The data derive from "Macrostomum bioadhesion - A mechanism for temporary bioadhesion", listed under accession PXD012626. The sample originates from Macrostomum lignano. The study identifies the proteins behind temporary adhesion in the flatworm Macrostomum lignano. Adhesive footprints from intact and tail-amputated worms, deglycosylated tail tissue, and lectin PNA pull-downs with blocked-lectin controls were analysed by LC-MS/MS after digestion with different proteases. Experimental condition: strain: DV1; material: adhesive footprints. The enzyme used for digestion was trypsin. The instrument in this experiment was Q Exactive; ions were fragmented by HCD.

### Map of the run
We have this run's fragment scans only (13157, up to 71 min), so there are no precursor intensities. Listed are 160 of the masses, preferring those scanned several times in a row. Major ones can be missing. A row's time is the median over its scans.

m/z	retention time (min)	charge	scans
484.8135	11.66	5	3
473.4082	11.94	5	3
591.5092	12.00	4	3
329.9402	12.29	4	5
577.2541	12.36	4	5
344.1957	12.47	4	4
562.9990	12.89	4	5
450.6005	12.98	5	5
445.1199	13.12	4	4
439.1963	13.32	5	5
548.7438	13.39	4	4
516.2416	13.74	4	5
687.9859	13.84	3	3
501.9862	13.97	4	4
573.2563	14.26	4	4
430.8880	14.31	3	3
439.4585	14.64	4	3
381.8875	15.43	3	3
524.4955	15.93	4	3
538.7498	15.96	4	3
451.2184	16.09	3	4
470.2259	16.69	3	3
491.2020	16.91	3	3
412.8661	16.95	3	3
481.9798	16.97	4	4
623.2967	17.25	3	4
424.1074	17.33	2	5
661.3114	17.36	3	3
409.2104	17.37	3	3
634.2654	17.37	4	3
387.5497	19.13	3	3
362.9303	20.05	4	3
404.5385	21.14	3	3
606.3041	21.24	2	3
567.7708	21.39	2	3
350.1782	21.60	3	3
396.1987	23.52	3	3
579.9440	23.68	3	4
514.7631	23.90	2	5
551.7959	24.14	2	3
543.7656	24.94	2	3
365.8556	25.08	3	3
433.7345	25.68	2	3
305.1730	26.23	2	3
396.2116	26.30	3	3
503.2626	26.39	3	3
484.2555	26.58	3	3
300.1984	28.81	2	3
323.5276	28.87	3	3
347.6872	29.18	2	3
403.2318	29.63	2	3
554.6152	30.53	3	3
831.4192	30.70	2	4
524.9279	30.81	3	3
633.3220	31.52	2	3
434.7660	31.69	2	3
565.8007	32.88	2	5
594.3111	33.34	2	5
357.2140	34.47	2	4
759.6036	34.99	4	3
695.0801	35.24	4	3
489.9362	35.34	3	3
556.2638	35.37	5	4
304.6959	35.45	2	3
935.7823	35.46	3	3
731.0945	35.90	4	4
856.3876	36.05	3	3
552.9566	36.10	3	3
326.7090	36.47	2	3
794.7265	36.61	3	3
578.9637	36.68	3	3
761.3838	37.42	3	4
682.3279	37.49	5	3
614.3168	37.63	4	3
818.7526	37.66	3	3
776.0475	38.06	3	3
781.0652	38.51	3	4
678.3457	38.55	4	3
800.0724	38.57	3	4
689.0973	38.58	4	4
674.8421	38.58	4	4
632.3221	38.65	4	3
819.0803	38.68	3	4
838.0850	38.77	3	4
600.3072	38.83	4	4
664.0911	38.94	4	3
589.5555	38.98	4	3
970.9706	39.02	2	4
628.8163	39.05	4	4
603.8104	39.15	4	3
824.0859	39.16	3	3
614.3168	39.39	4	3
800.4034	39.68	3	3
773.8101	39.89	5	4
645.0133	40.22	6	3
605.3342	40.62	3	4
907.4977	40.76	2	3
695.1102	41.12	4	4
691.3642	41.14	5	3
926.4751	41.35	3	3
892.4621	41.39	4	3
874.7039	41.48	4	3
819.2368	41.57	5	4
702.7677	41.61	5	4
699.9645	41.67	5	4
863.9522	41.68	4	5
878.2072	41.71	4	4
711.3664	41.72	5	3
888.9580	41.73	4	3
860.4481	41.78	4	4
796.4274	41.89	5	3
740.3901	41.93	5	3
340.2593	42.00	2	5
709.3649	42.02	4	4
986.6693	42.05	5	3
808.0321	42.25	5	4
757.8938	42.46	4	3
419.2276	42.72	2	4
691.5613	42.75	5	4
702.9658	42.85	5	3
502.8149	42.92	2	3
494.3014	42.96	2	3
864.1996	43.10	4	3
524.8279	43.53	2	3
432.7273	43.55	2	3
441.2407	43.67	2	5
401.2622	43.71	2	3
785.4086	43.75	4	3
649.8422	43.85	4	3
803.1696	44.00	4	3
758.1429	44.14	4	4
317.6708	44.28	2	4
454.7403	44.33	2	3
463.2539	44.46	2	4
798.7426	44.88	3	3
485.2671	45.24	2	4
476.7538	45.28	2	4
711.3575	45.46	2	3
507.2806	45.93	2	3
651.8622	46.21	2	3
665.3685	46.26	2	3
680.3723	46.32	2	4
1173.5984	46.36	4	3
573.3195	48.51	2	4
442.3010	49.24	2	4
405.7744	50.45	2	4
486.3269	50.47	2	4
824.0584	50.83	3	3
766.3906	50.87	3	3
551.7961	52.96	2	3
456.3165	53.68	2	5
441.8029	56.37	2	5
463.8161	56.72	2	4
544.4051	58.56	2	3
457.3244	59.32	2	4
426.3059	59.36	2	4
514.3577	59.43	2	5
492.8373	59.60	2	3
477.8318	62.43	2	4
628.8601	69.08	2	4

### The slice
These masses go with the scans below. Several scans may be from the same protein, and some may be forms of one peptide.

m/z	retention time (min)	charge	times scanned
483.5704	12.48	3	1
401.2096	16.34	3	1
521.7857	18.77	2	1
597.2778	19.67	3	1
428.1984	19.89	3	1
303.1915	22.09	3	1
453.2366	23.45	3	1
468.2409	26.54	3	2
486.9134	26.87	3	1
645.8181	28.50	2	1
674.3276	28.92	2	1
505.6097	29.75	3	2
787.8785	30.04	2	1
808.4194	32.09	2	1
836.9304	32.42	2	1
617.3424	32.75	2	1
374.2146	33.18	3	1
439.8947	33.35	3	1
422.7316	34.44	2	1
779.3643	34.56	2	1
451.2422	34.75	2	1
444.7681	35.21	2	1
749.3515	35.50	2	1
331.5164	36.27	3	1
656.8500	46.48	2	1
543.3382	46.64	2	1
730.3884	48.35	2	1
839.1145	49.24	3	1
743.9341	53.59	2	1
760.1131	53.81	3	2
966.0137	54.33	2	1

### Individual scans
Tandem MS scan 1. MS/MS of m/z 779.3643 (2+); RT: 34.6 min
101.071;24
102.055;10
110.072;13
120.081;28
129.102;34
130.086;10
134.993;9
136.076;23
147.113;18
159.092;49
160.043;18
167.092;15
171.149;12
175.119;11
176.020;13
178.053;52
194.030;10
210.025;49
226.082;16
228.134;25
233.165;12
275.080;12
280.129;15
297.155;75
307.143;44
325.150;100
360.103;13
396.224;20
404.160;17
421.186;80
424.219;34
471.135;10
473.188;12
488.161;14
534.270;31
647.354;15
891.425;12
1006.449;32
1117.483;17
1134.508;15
Best match: (pyro)-QNVVQDDELINC(cam)K (99%)
Source protein: GON domain-containing protein (A0A1I8G1P9)
Assignments:
  147.113 y1
  307.143 y2
  421.186 y3
  534.270 y4
  647.354 y5
  891.425 y7
  1006.449 y8
  1134.508 y9
  226.082 b2
  325.150 b3
  424.219 b4
  129.102 y1-H2O
  130.086 y1-NH3
  404.160 y3-NH3
  1117.483 y9-NH3
  297.155 a3
  396.224 a4
  228.134 int VQ
  275.080 int NC(cam)
  360.103 int DDE
  473.188 int DDEL
  488.161 int QDDE
  101.071 immonium Q
  102.055 immonium E

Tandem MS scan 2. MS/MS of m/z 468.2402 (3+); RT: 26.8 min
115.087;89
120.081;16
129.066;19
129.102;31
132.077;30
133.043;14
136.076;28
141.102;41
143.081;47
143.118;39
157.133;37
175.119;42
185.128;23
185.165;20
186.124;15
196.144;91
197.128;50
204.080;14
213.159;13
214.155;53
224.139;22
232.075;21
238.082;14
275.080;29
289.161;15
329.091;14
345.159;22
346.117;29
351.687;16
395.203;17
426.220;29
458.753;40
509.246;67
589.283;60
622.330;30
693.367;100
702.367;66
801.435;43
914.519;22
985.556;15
Best match: AANC(cam)ALVIYHNR isolated at M+1 (99%)
Source protein: GON domain-containing protein (A0A1I8G1P9)
Assignments:
  175.119 y1
  289.161 y2
  426.220 y3
  589.283 y4
  702.367 y5
  351.687 y5++
  801.435 y6
  914.519 y7
  985.556 y8
  143.081 b2
  115.087 a2
  345.159 int C(cam)AL
  346.117 int ANC(cam)
  133.043 immonium C(cam)
  136.076 immonium Y

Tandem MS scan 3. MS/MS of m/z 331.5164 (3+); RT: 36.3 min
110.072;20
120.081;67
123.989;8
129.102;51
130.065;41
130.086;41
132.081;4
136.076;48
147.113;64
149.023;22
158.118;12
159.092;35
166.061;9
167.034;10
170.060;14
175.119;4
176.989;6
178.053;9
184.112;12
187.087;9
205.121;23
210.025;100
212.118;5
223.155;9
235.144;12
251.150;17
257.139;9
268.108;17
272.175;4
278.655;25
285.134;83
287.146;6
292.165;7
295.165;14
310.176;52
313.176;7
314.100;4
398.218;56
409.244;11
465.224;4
Best match: FHLWVYK (98%)
Source protein: GON domain-containing protein (A0A1I8G1P9)
Assignments:
  147.113 y1
  310.176 y2
  409.244 y3
  285.134 b2
  398.218 b3
  129.102 y1-H2O
  130.086 y1-NH3
  292.165 y2-H2O
  257.139 a2
  223.155 int HL-CO
  251.150 int HL
  110.072 immonium H
  120.081 immonium F
  136.076 immonium Y
  159.092 immonium W

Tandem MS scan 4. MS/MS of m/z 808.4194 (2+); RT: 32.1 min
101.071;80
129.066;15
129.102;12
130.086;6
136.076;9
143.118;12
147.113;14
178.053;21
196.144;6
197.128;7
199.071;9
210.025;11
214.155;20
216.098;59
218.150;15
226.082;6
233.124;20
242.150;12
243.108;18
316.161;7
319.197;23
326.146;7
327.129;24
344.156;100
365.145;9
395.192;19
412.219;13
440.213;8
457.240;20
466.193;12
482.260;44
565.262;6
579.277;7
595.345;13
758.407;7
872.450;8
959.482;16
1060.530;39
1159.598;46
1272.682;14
Best match: TNQIVTSNYIYTAK (99%)
Source protein: GON domain-containing protein (A0A1I8G1P9)
Assignments:
  147.113 y1
  218.150 y2
  319.197 y3
  482.260 y4
  595.345 y5
  758.407 y6
  872.450 y7
  959.482 y8
  1060.530 y9
  1159.598 y10
  1272.682 y11
  216.098 b2
  344.156 b3
  457.240 b4
  129.102 y1-H2O
  130.086 y1-NH3
  199.071 b2-NH3
  326.146 b3-H2O
  327.129 b3-NH3
  440.213 b4-NH3
  316.161 a3
  214.155 int QI-CO
  242.150 int QI
  243.108 int NQ
  365.145 int SNY
  466.193 int TSNY
  101.071 immonium Q
  136.076 immonium Y

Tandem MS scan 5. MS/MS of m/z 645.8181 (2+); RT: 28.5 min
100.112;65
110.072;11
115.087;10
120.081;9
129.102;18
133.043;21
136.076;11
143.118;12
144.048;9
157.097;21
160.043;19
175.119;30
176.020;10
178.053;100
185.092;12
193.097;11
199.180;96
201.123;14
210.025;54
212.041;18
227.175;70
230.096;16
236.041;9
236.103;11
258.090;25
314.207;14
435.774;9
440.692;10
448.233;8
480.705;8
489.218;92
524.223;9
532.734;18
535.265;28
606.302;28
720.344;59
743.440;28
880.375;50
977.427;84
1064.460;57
Best match: LLSPC(cam)NASC(cam)IR (99%)
Source protein: GON domain-containing protein (A0A1I8G1P9)
Assignments:
  175.119 y1
  448.233 y3
  535.265 y4
  606.302 y5
  720.344 y6
  880.375 y7
  440.692 y7++
  977.427 y8
  489.218 y8++
  1064.460 y9
  532.734 y9++
  227.175 b2
  314.207 b3
  480.705 y8-NH3++
  524.223 y9-NH3++
  199.180 a2
  157.097 int SP-CO
  185.092 int SP
  201.123 int LS
  230.096 int PC(cam)-CO
  258.090 int PC(cam)
  133.043 immonium C(cam)

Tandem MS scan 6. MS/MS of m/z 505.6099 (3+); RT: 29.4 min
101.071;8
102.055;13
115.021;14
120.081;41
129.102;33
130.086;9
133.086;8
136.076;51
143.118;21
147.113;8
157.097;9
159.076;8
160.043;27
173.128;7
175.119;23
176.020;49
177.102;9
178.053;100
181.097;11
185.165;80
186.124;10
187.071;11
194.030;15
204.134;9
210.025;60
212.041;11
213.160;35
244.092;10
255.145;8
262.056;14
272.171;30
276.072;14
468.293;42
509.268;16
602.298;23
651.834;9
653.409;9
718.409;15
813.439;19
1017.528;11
Best match: VLVGEGFC(cam)K(cam)PVPR (90%)
Source protein: GON domain-containing protein (A0A1I8G1P9)
Assignments:
  175.119 y1
  272.171 y2
  186.124 y3++
  468.293 y4
  653.409 y5
  813.439 y6
  1017.528 y8
  509.268 y8++
  602.298 y10++
  651.834 y11++
  213.160 b2
  255.145 y2-NH3
  185.165 a2
  244.092 int GEG
  102.055 immonium E
  120.081 immonium F

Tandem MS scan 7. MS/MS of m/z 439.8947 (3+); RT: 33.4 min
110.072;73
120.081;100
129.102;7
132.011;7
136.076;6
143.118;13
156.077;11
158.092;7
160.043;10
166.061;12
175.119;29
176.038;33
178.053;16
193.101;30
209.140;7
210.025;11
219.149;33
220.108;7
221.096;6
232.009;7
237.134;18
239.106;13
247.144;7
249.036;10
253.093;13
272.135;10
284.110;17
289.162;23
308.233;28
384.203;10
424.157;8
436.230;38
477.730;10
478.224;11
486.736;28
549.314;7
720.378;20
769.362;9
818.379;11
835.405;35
Best match: VFVHN(deam)GNLFNR (98%)
Source protein: GON domain-containing protein (A0A1I8G1P9)
Assignments:
  175.119 y1
  289.162 y2
  436.230 y3
  549.314 y4
  720.378 y6
  835.405 y7
  486.736 y8++
  247.144 b2
  769.362 b7
  158.092 y1-NH3
  272.135 y2-NH3
  818.379 y7-NH3
  478.224 y8-NH3++
  219.149 a2
  209.140 int VH-CO
  237.134 int VH
  253.093 int HN(deam)
  384.203 int FVH
  424.157 int HN(deam)GN
  110.072 immonium H
  120.081 immonium F

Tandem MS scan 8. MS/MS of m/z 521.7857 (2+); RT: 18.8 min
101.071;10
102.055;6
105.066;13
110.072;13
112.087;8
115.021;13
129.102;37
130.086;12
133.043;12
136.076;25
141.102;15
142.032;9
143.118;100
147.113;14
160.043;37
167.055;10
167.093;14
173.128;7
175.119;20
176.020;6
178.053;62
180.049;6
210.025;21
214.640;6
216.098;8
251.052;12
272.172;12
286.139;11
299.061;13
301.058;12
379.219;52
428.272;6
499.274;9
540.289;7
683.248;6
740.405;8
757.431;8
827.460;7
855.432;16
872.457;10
Best match: (cam)-IDTVERPR (85%)
Source protein: GON domain-containing protein (A0A1I8G1P9)
Assignments:
  175.119 y1
  272.172 y2
  428.272 y3
  757.431 y6
  379.219 y6++
  872.457 y7
  286.139 b2
  540.289 y4-NH3
  740.405 y6-NH3
  855.432 y7-NH3
  143.118 a1
  102.055 immonium E
  112.087 immonium R-NH3

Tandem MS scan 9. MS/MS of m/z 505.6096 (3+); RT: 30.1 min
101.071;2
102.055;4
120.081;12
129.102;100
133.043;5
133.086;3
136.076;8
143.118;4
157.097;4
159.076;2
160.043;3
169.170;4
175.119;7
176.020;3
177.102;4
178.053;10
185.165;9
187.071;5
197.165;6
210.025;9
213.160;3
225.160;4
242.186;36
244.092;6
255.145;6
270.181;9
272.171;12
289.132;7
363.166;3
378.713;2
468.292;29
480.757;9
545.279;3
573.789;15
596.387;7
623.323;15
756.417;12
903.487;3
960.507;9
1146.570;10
Same precursor as scan 6. A modification may sit on another residue here, which would move the fragments between the two sites. The peaks in common include scan 6's y1, y2 and y4.
Best match: (cam)-VLVGEGFC(cam)KPVPR (85%)
Source protein: GON domain-containing protein (A0A1I8G1P9)
Assignments:
  175.119 y1
  272.171 y2
  468.292 y4
  596.387 y5
  756.417 y6
  378.713 y6++
  903.487 y7
  960.507 y8
  480.757 y8++
  545.279 y9++
  1146.570 y10
  573.789 y10++
  623.323 y11++
  157.097 b1
  270.181 b2
  255.145 y2-NH3
  129.102 a1
  242.186 a2
  159.076 int GE-CO
  185.165 int LV-CO
  187.071 int GE
  213.160 int LV
  244.092 int GEG
  289.132 int C(cam)K
  102.055 immonium E
  120.081 immonium F
  133.043 immonium C(cam)

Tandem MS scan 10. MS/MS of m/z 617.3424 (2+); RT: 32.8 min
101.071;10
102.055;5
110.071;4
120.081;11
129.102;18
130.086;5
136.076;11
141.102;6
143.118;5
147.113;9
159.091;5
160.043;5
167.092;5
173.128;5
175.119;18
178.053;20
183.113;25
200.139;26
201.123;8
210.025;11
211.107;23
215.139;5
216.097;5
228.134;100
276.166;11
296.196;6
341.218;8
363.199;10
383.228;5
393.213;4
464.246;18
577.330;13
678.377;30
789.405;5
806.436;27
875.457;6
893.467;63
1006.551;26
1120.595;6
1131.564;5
Best match: LNLSQTLTSTR (99%)
Source protein: Uncharacterized protein (BOX15_Mlig028779g1, A0A267DLG4)
Assignments:
  175.119 y1
  276.166 y2
  363.199 y3
  464.246 y4
  577.330 y5
  678.377 y6
  806.436 y7
  893.467 y8
  1006.551 y9
  1120.595 y10
  228.134 b2
  341.218 b3
  789.405 y7-NH3
  875.457 y8-H2O
  211.107 b2-NH3
  200.139 a2
  173.128 int LS-CO
  183.113 int LS-H2O
  201.123 int LS
  215.139 int TL
  216.097 int SQ
  101.071 immonium Q

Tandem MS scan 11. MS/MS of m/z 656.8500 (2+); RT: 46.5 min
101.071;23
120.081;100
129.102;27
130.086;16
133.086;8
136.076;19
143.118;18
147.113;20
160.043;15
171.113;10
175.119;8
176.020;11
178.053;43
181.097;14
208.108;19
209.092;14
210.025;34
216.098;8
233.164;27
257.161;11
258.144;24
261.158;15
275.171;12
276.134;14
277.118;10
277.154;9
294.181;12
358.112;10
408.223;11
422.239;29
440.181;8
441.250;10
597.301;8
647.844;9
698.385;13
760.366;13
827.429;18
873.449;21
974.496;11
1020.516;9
Best match: QPLFEYLFQK (99%)
Source protein: Cytochrome c oxidase subunit (BOX15_Mlig011441g1, A0A267DD16)
Assignments:
  147.113 y1
  275.171 y2
  422.239 y3
  698.385 y5
  827.429 y6
  974.496 y7
  129.102 y1-H2O
  130.086 y1-NH3
  257.161 y2-H2O
  258.144 y2-NH3
  208.108 b2-H2O
  209.092 b2-NH3
  597.301 b5-H2O
  760.366 b6-H2O
  873.449 b7-H2O
  1020.516 b8-H2O
  101.071 a1
  647.844 p-H2O++
  233.164 int LF-CO
  261.158 int LF
  276.134 int FQ
  277.118 int FE
  277.154 int YL
  440.181 int FEY
  120.081 immonium F
  136.076 immonium Y

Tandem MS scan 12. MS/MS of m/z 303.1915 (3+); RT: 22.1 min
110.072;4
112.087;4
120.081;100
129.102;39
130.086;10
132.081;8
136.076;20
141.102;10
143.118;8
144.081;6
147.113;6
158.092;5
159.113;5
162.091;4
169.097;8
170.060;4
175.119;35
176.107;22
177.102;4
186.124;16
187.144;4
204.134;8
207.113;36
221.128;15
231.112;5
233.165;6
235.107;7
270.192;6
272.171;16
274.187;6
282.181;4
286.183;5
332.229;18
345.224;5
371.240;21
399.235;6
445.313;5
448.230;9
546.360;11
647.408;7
Best match: IFTTIK(cam)K (75%)
Source protein: GON domain-containing protein (A0A1I8G1P9), if the peptide is right
Assignments:
  147.113 y1
  332.229 y2
  445.313 y3
  546.360 y4
  647.408 y5
  129.102 y1-H2O
  130.086 y1-NH3
  233.165 a2
  120.081 immonium F

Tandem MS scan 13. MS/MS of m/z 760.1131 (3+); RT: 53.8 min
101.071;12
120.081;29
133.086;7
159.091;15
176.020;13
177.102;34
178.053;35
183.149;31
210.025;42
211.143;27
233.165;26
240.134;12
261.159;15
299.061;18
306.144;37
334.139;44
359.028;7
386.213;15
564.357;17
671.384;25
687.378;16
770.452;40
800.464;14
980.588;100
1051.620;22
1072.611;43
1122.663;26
Best match: FIQAGAVLGSLVAAPLVTAIGGPR (90%)
Source protein: Mitochondrial carrier protein (A0A1I8IM37)
Assignments:
  386.213 y4
  671.384 y7
  770.452 y8
  980.588 y10
  1051.620 y11
  1122.663 y12
  261.159 b2
  687.378 b7
  800.464 b8
  233.165 a2
  183.149 int PL-CO
  211.143 int PL
  240.134 int AAP
  101.071 immonium Q
  120.081 immonium F

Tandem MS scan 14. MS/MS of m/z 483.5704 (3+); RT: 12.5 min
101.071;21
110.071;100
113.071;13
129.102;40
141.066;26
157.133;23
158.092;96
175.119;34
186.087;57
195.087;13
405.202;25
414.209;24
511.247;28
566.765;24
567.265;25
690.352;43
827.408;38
Best match: NAIEGHHTQATNR (90%)
Source protein: Uncharacterized protein (BOX15_Mlig028779g1, A0A267DLG4)
Assignments:
  175.119 y1
  690.352 y6
  827.408 y7
  414.209 y7++
  511.247 y9++
  186.087 b2
  405.202 y7-H2O++
  566.765 y10-H2O++
  158.092 a2
  195.087 int GH
  101.071 immonium Q
  110.071 immonium H
  567.265 y10-H2O++ isotope

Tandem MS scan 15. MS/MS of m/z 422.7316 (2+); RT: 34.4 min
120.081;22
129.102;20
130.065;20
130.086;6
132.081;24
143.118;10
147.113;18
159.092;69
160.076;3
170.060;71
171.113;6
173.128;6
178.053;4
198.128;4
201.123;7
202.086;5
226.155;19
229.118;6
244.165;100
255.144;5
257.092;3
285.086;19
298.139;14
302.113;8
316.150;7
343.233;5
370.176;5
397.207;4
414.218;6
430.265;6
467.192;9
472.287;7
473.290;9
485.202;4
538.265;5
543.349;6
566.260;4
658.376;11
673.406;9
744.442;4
Best match: WDISVPK (99%)
Source protein: GON domain-containing protein (A0A1I8G1P9)
Assignments:
  147.113 y1
  244.165 y2
  343.233 y3
  430.265 y4
  543.349 y5
  658.376 y6
  302.113 b2
  129.102 y1-H2O
  130.086 y1-NH3
  226.155 y2-H2O
  414.218 p-NH3++
  173.128 int IS-CO
  201.123 int IS
  229.118 int DI
  298.139 int DIS-H2O
  316.150 int DIS
  159.092 immonium W

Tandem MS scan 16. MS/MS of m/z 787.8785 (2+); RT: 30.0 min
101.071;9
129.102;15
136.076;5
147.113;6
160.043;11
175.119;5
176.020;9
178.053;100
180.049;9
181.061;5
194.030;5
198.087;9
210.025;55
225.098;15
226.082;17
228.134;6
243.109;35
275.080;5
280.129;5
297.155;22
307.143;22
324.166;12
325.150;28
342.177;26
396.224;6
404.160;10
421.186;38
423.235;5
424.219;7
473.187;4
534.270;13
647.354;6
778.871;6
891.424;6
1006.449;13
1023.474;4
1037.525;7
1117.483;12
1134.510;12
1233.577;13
Relative to scan 1, this peptide measures about 17.03 Da heavier. The peaks in common include scan 1's y1, y2, y3, y4, y5, y7, y8 and y9. Shifted by that mass: that scan's b2 to 243.109, b3 to 342.177.
Best match: QNVVQDDELINC(cam)K (99%)
Source protein: GON domain-containing protein (A0A1I8G1P9)
Assignments:
  147.113 y1
  307.143 y2
  421.186 y3
  534.270 y4
  647.354 y5
  891.424 y7
  1006.449 y8
  1134.510 y9
  1233.577 y10
  243.109 b2
  342.177 b3
  129.102 y1-H2O
  404.160 y3-NH3
  1117.483 y9-NH3
  225.098 b2-H2O
  226.082 b2-NH3
  324.166 b3-H2O
  325.150 b3-NH3
  423.235 b4-H2O
  424.219 b4-NH3
  1023.474 b9-H2O
  101.071 a1
  778.871 p-H2O++
  228.134 int VQ
  275.080 int NC(cam)
  473.187 int DDEL

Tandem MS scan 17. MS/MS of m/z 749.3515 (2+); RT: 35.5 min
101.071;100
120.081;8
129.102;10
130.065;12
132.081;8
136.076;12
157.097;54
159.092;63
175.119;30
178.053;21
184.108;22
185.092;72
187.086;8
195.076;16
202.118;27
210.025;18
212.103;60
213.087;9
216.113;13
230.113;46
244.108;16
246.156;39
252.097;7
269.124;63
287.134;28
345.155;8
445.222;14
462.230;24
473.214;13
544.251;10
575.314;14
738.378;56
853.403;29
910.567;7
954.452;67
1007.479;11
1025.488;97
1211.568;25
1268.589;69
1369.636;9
Best match: (cam)-ATGWATDYISEAR (90%)
Source protein: GON domain-containing protein (A0A1I8G1P9)
Assignments:
  175.119 y1
  246.156 y2
  462.230 y4
  575.314 y5
  738.378 y6
  853.403 y7
  954.452 y8
  1025.488 y9
  1211.568 y10
  1268.589 y11
  1369.636 y12
  230.113 b2
  287.134 b3
  473.214 b4
  544.251 b5
  1007.479 y9-H2O
  212.103 b2-H2O
  269.124 b3-H2O
  101.071 a1
  202.118 a2
  445.222 a4
  216.113 int GW-CO
  244.108 int GW
  345.155 int TGW
  136.076 immonium Y
  159.092 immonium W

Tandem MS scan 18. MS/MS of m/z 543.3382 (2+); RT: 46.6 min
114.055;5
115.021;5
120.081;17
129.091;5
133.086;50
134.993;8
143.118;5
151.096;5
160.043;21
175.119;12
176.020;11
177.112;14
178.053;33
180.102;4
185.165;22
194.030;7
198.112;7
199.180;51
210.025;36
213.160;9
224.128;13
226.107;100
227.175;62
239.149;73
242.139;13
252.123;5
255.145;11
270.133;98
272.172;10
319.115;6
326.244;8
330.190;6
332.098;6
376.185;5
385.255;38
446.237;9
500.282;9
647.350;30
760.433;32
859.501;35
Best match: LLVIFDLPR (99%)
Source protein: Uncharacterized protein (BOX15_Mlig004996g1, A0A267EAB8)
Assignments:
  175.119 y1
  272.172 y2
  385.255 y3
  500.282 y4
  647.350 y5
  760.433 y6
  859.501 y7
  227.175 b2
  326.244 b3
  255.145 y2-NH3
  199.180 a2
  376.185 int IFD
  120.081 immonium F

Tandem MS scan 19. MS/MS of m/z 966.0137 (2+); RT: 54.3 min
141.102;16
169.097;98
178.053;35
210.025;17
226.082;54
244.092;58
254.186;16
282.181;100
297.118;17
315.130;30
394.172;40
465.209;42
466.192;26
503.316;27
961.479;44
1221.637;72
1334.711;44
Best match: ENAPAIIFIDEVDAIATK isolated at M+1 (90%)
Source protein: Uncharacterized protein (BOX15_Mlig012618g1, A0A267G7Z6)
Assignments:
  503.316 y5
  961.479 y9
  1221.637 y11
  1334.711 y12
  244.092 b2
  315.130 b3
  226.082 b2-H2O
  297.118 b3-H2O
  394.172 b4-H2O
  465.209 b5-H2O
  466.192 b5-NH3
  141.102 int AP-CO
  169.097 int AP
  282.181 int PAI

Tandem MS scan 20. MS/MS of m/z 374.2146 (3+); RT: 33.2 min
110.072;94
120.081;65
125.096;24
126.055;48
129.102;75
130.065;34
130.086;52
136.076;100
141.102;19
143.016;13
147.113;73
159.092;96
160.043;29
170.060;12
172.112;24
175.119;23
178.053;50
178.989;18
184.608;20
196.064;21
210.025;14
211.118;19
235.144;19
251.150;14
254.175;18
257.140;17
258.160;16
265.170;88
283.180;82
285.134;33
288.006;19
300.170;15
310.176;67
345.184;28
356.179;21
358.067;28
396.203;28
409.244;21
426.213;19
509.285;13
Against scan 3, the neutral mass is about 128.09 Da heavier. Recurring here: scan 3's y1, y2 and y3.
Best match: KFHLWVYK (90%)
Source protein: GON domain-containing protein (A0A1I8G1P9)
Assignments:
  147.113 y1
  310.176 y2
  409.244 y3
  129.102 y1-H2O
  130.086 y1-NH3
  258.160 b2-H2O
  396.203 b3-NH3
  509.285 b4-NH3
  251.150 int HL
  257.140 int FH-CO
  285.134 int FH
  300.170 int LW
  110.072 immonium H
  120.081 immonium F
  136.076 immonium Y
  159.092 immonium W

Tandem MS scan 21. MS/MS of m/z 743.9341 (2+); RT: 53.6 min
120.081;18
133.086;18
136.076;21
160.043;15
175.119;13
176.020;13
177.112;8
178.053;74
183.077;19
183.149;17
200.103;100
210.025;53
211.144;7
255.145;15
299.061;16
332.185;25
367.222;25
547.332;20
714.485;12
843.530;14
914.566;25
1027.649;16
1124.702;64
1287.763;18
Best match: AQYPLAELVTLLR (99%)
Source protein: NAD(P) transhydrogenase, mitochondrial (BOX15_Mlig031306g1, A0A267GWT1)
Assignments:
  175.119 y1
  714.485 y6
  843.530 y7
  914.566 y8
  1027.649 y9
  1124.702 y10
  1287.763 y11
  200.103 b2
  183.077 b2-NH3
  183.149 int PL-CO
  211.144 int PL
  136.076 immonium Y

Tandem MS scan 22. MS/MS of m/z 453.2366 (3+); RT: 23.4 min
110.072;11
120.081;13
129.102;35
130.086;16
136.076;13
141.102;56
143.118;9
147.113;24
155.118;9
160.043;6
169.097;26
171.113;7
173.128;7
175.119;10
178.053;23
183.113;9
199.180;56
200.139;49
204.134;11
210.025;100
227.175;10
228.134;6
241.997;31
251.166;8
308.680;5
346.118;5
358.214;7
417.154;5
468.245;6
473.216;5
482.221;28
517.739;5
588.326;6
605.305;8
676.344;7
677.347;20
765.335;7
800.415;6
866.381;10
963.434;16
Best match: IIPAPTC(cam)HGTYK (99%)
Source protein: GON domain-containing protein (A0A1I8G1P9)
Assignments:
  147.113 y1
  468.245 y4
  605.305 y5
  765.335 y6
  866.381 y7
  963.434 y8
  482.221 y8++
  517.739 y9++
  227.175 b2
  129.102 y1-H2O
  130.086 y1-NH3
  473.216 y8-H2O++
  199.180 a2
  110.072 immonium H
  136.076 immonium Y

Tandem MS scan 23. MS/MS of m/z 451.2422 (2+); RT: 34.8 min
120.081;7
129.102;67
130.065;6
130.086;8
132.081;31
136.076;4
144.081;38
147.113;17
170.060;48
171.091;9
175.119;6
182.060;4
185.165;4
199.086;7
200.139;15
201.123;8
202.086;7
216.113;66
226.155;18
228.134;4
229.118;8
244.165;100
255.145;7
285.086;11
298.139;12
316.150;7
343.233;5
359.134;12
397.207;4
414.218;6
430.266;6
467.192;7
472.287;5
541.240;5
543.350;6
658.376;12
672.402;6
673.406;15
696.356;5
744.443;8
Against scan 15, the neutral mass is about 57.02 Da heavier. Shared peaks include scan 15's y1, y2, y3, y4, y5 and y6. Moved by the same mass: that scan's b2 to 359.134.
Best match: (cam)-WDISVPK (90%)
Source protein: GON domain-containing protein (A0A1I8G1P9)
Assignments:
  147.113 y1
  244.165 y2
  343.233 y3
  430.266 y4
  543.350 y5
  658.376 y6
  359.134 b2
  129.102 y1-H2O
  130.086 y1-NH3
  226.155 y2-H2O
  541.240 b4-H2O
  216.113 a1
  298.139 int DIS-H2O
  316.150 int DIS

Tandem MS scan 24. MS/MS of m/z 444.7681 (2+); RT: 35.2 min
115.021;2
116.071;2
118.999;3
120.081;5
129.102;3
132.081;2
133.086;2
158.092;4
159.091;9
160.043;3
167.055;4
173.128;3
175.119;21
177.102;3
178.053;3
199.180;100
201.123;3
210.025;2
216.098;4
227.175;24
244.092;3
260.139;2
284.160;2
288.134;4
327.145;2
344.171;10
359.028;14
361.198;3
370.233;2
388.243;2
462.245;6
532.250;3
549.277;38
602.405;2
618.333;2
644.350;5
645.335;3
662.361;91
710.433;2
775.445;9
Best match: LIISTWR (99%)
Source protein: GON domain-containing protein (A0A1I8G1P9)
Assignments:
  175.119 y1
  361.198 y2
  462.245 y3
  549.277 y4
  662.361 y5
  775.445 y6
  227.175 b2
  158.092 y1-NH3
  344.171 y2-NH3
  532.250 y4-NH3
  644.350 y5-H2O
  645.335 y5-NH3
  199.180 a2
  173.128 int IS-CO
  201.123 int IS
  260.139 int TW-CO
  288.134 int TW
  159.091 immonium W

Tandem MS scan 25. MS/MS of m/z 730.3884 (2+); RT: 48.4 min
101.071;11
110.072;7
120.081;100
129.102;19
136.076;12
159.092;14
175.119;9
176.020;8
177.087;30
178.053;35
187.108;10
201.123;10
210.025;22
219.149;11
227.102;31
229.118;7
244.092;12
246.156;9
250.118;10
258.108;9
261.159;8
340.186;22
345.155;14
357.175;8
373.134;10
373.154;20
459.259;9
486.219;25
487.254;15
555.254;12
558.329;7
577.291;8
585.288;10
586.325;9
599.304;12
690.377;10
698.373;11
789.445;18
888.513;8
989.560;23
Best match: IDQEIVPELFVSA (80%)
Source protein: Uncharacterized protein (BOX15_Mlig011092g2, A0A267DJ62), if the peptide is right
Assignments:
  177.087 y2
  229.118 b2
  357.175 b3
  486.219 b4
  599.304 b5
  698.373 b6
  201.123 a2
  340.186 int PEL
  373.134 int DQE
  487.254 int PELF
  586.325 int PELFV
  101.071 immonium Q
  120.081 immonium F

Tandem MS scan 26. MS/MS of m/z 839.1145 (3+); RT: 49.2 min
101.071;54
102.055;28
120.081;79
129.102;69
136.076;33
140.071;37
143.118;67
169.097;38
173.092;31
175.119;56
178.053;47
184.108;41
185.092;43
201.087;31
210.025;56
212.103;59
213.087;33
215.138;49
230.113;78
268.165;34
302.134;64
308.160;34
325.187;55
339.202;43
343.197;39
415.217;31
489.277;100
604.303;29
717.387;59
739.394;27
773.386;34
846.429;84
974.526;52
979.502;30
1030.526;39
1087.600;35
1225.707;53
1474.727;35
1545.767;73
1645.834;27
Best match: QTLLTAELVAEEELKEIDQSVR isolated at M+1 (99%)
Source protein: Pyruvate dehydrogenase E1 component subunit alpha (A0A1I8HX36)
Assignments:
  175.119 y1
  489.277 y4
  604.303 y5
  717.387 y6
  846.429 y7
  974.526 y8
  1087.600 y9
  1474.727 y12
  1545.767 y13
  773.386 y13++
  979.502 y17++
  230.113 b2
  343.197 b3
  212.103 b2-H2O
  213.087 b2-NH3
  325.187 b3-H2O
  739.394 b7-H2O
  101.071 a1
  173.092 int TA
  201.087 int AE
  215.138 int TL
  302.134 int TAE
  415.217 int LTAE
  102.055 immonium E

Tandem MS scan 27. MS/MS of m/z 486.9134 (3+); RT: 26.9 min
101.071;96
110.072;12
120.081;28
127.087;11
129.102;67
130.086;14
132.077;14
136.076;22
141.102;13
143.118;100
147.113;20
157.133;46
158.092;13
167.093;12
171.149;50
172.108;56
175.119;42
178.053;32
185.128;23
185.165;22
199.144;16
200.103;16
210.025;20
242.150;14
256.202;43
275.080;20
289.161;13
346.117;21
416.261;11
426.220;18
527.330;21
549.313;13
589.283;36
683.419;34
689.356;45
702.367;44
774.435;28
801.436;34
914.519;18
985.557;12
Best match: (cam)-AANC(cam)ALVIYHNR (70%)
Source protein: GON domain-containing protein (A0A1I8G1P9), if the peptide is right
Assignments:
  175.119 y1
  289.161 y2
  426.220 y3
  589.283 y4
  702.367 y5
  801.436 y6
  914.519 y7
  985.557 y8
  200.103 b2
  158.092 y1-NH3
  101.071 a1
  172.108 a2
  346.117 int ANC(cam)
  110.072 immonium H
  136.076 immonium Y

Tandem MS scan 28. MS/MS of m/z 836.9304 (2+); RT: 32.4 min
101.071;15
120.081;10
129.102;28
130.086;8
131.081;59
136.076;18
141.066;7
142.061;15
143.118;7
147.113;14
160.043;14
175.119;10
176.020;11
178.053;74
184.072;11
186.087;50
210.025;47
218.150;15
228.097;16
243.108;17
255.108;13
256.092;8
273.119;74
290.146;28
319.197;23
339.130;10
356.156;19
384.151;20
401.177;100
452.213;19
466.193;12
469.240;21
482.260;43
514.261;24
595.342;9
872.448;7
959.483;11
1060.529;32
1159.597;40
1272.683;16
Against scan 4, this peptide measures about 57.02 Da heavier. Shared peaks include scan 4's y3, y4, y5, y7, y8, y9, y10 and y11. Moved by the same mass: that scan's b2 to 273.119, b3 to 401.177, b4 to 514.261.
Best match: (cam)-TNQIVTSNYIYTAK (70%)
Source protein: GON domain-containing protein (A0A1I8G1P9), if the peptide is right
Assignments:
  147.113 y1
  218.150 y2
  319.197 y3
  482.260 y4
  595.342 y5
  872.448 y7
  959.483 y8
  1060.529 y9
  1159.597 y10
  1272.683 y11
  273.119 b2
  401.177 b3
  514.261 b4
  129.102 y1-H2O
  130.086 y1-NH3
  255.108 b2-H2O
  256.092 b2-NH3
  384.151 b3-NH3
  131.081 a1
  243.108 int NQ
  466.193 int TSNY
  101.071 immonium Q
  136.076 immonium Y

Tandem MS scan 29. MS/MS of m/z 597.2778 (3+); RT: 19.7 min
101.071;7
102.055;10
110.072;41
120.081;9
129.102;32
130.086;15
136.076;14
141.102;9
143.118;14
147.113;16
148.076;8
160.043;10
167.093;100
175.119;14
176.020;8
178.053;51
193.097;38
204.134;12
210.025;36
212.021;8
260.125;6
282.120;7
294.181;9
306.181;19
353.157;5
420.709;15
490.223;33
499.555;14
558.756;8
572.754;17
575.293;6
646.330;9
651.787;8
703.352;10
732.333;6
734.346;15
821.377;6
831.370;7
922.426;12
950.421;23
Best match: no peptide assigned

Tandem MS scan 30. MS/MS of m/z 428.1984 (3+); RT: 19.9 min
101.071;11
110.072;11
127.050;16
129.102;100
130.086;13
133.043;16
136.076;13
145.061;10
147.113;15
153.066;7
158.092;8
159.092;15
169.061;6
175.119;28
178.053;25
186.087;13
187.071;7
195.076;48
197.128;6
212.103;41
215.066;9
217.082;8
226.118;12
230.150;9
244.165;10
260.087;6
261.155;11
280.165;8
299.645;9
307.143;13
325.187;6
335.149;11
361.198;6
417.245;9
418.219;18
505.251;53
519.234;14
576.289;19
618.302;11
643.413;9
Best match: TKTDC(cam)TASGWR (99%)
Source protein: GON domain-containing protein (A0A1I8G1P9)
Assignments:
  175.119 y1
  361.198 y2
  418.219 y3
  505.251 y4
  576.289 y5
  230.150 b2
  158.092 y1-NH3
  133.043 immonium C(cam)
  159.092 immonium W

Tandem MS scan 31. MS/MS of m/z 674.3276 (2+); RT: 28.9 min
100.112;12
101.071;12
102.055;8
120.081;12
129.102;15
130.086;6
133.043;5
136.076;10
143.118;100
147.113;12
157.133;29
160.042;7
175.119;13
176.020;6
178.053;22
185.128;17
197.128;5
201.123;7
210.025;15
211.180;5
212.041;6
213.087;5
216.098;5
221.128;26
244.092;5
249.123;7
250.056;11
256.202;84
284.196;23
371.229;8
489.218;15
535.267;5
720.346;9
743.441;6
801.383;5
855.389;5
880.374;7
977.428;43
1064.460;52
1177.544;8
Against scan 5, this peptide measures about 57.02 Da heavier. Recurring here: that scan's y1, y4, y6, y7, y8, y8++ and y9. Moved by the same mass: that scan's b2 to 284.196, b3 to 371.229.
Best match: (cam)-LLSPC(cam)NASC(cam)IR (80%)
Source protein: GON domain-containing protein (A0A1I8G1P9), if the peptide is right
Assignments:
  175.119 y1
  535.267 y4
  720.346 y6
  880.374 y7
  977.428 y8
  489.218 y8++
  1064.460 y9
  1177.544 y10
  284.196 b2
  371.229 b3
  143.118 a1
  256.202 a2
  201.123 int LS
  133.043 immonium C(cam)

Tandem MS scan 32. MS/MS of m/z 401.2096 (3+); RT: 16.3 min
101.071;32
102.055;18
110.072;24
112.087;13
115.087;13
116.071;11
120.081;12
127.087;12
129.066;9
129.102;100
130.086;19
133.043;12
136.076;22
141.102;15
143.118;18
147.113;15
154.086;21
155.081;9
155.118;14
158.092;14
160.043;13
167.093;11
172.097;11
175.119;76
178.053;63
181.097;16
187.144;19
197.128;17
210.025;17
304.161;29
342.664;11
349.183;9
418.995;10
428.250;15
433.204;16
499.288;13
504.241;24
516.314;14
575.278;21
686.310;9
Best match: KVEAAQAAEER (99%)
Source protein: Cilia- and flagella-associated protein 53 (BOX15_Mlig024162g3, A0A267DJG8)
Assignments:
  175.119 y1
  304.161 y2
  433.204 y3
  504.241 y4
  575.278 y5
  428.250 b4
  499.288 b5
  158.092 y1-NH3
  686.310 y6-NH3
  101.071 immonium Q
  102.055 immonium E
  112.087 immonium R-NH3

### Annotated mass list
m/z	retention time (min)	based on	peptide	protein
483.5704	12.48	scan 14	NAIEGHHTQATNR	Uncharacterized protein (A0A267DLG4)
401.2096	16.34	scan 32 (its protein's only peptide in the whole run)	KVEAAQAAEER	Cilia- and flagella-associated protein 53 (A0A267DJG8) (rests on one peptide)
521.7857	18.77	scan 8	(cam)-IDTVERPR	GON domain-containing protein (A0A1I8G1P9)
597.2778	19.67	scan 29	unlabelled	-
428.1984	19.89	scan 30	TKTDC(cam)TASGWR	GON domain-containing protein (A0A1I8G1P9)
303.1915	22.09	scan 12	IFTTIK(cam)K (uncertain)	GON domain-containing protein (A0A1I8G1P9), if the peptide is right
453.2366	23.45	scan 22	IIPAPTC(cam)HGTYK	GON domain-containing protein (A0A1I8G1P9)
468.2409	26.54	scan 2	AANC(cam)ALVIYHNR isolated at M+1	GON domain-containing protein (A0A1I8G1P9)
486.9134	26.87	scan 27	(cam)-AANC(cam)ALVIYHNR (uncertain)	GON domain-containing protein (A0A1I8G1P9), if the peptide is right
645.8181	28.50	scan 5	LLSPC(cam)NASC(cam)IR	GON domain-containing protein (A0A1I8G1P9)
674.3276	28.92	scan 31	(cam)-LLSPC(cam)NASC(cam)IR (uncertain)	GON domain-containing protein (A0A1I8G1P9), if the peptide is right
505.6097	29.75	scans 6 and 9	VLVGEGFC(cam)K(cam)PVPR	GON domain-containing protein (A0A1I8G1P9)
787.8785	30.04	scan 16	QNVVQDDELINC(cam)K	GON domain-containing protein (A0A1I8G1P9)
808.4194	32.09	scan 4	TNQIVTSNYIYTAK	GON domain-containing protein (A0A1I8G1P9)
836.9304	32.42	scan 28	(cam)-TNQIVTSNYIYTAK (uncertain)	GON domain-containing protein (A0A1I8G1P9), if the peptide is right
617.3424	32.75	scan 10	LNLSQTLTSTR	Uncharacterized protein (A0A267DLG4)
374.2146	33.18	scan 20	KFHLWVYK	GON domain-containing protein (A0A1I8G1P9)
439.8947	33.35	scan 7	VFVHN(deam)GNLFNR	GON domain-containing protein (A0A1I8G1P9)
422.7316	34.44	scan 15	WDISVPK	GON domain-containing protein (A0A1I8G1P9)
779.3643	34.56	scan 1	(pyro)-QNVVQDDELINC(cam)K	GON domain-containing protein (A0A1I8G1P9)
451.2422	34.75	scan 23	(cam)-WDISVPK	GON domain-containing protein (A0A1I8G1P9)
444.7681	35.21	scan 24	LIISTWR	GON domain-containing protein (A0A1I8G1P9)
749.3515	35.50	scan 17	(cam)-ATGWATDYISEAR	GON domain-containing protein (A0A1I8G1P9)
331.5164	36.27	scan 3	FHLWVYK	GON domain-containing protein (A0A1I8G1P9)
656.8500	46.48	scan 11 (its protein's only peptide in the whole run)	QPLFEYLFQK	Cytochrome c oxidase subunit (A0A267DD16) (rests on one peptide)
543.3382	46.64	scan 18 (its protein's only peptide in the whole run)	LLVIFDLPR	Uncharacterized protein (A0A267EAB8) (rests on one peptide)
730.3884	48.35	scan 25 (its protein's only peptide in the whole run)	IDQEIVPELFVSA (uncertain)	Uncharacterized protein (A0A267DJ62), if the peptide is right (rests on one peptide)
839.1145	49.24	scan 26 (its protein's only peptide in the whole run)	QTLLTAELVAEEELKEIDQSVR isolated at M+1	Pyruvate dehydrogenase E1 component subunit alpha (A0A1I8HX36) (rests on one peptide)
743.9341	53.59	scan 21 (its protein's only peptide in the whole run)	AQYPLAELVTLLR	NAD(P) transhydrogenase, mitochondrial (A0A267GWT1) (rests on one peptide)
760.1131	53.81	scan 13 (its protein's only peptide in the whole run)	FIQAGAVLGSLVAAPLVTAIGGPR	Mitochondrial carrier protein (A0A1I8IM37) (rests on one peptide)
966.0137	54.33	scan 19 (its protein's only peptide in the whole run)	ENAPAIIFIDEVDAIATK isolated at M+1	Uncharacterized protein (A0A267G7Z6) (rests on one peptide)

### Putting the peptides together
- Scans 1, 2, 3, 4, 5, 6, 7, 8, 9, 15, 16, 17, 20, 22, 23, 24 and 30: 14 peptides of GON domain-containing protein (A0A1I8G1P9). These scans cover residues 43-50, 107-119, 129-140, 219-231, 487-493, 522-532, 627-634, 773-785, 788-799, 1010-1023, 1144-1154 and 1216-1233 of its 4800 residues. Scans 12, 27, 28 and 31 may belong here too.
- Scans 10 and 14: 2 peptides of Uncharacterized protein (BOX15_Mlig028779g1, A0A267DLG4). These scans cover residues 47-57 and 142-154 of its 167 residues.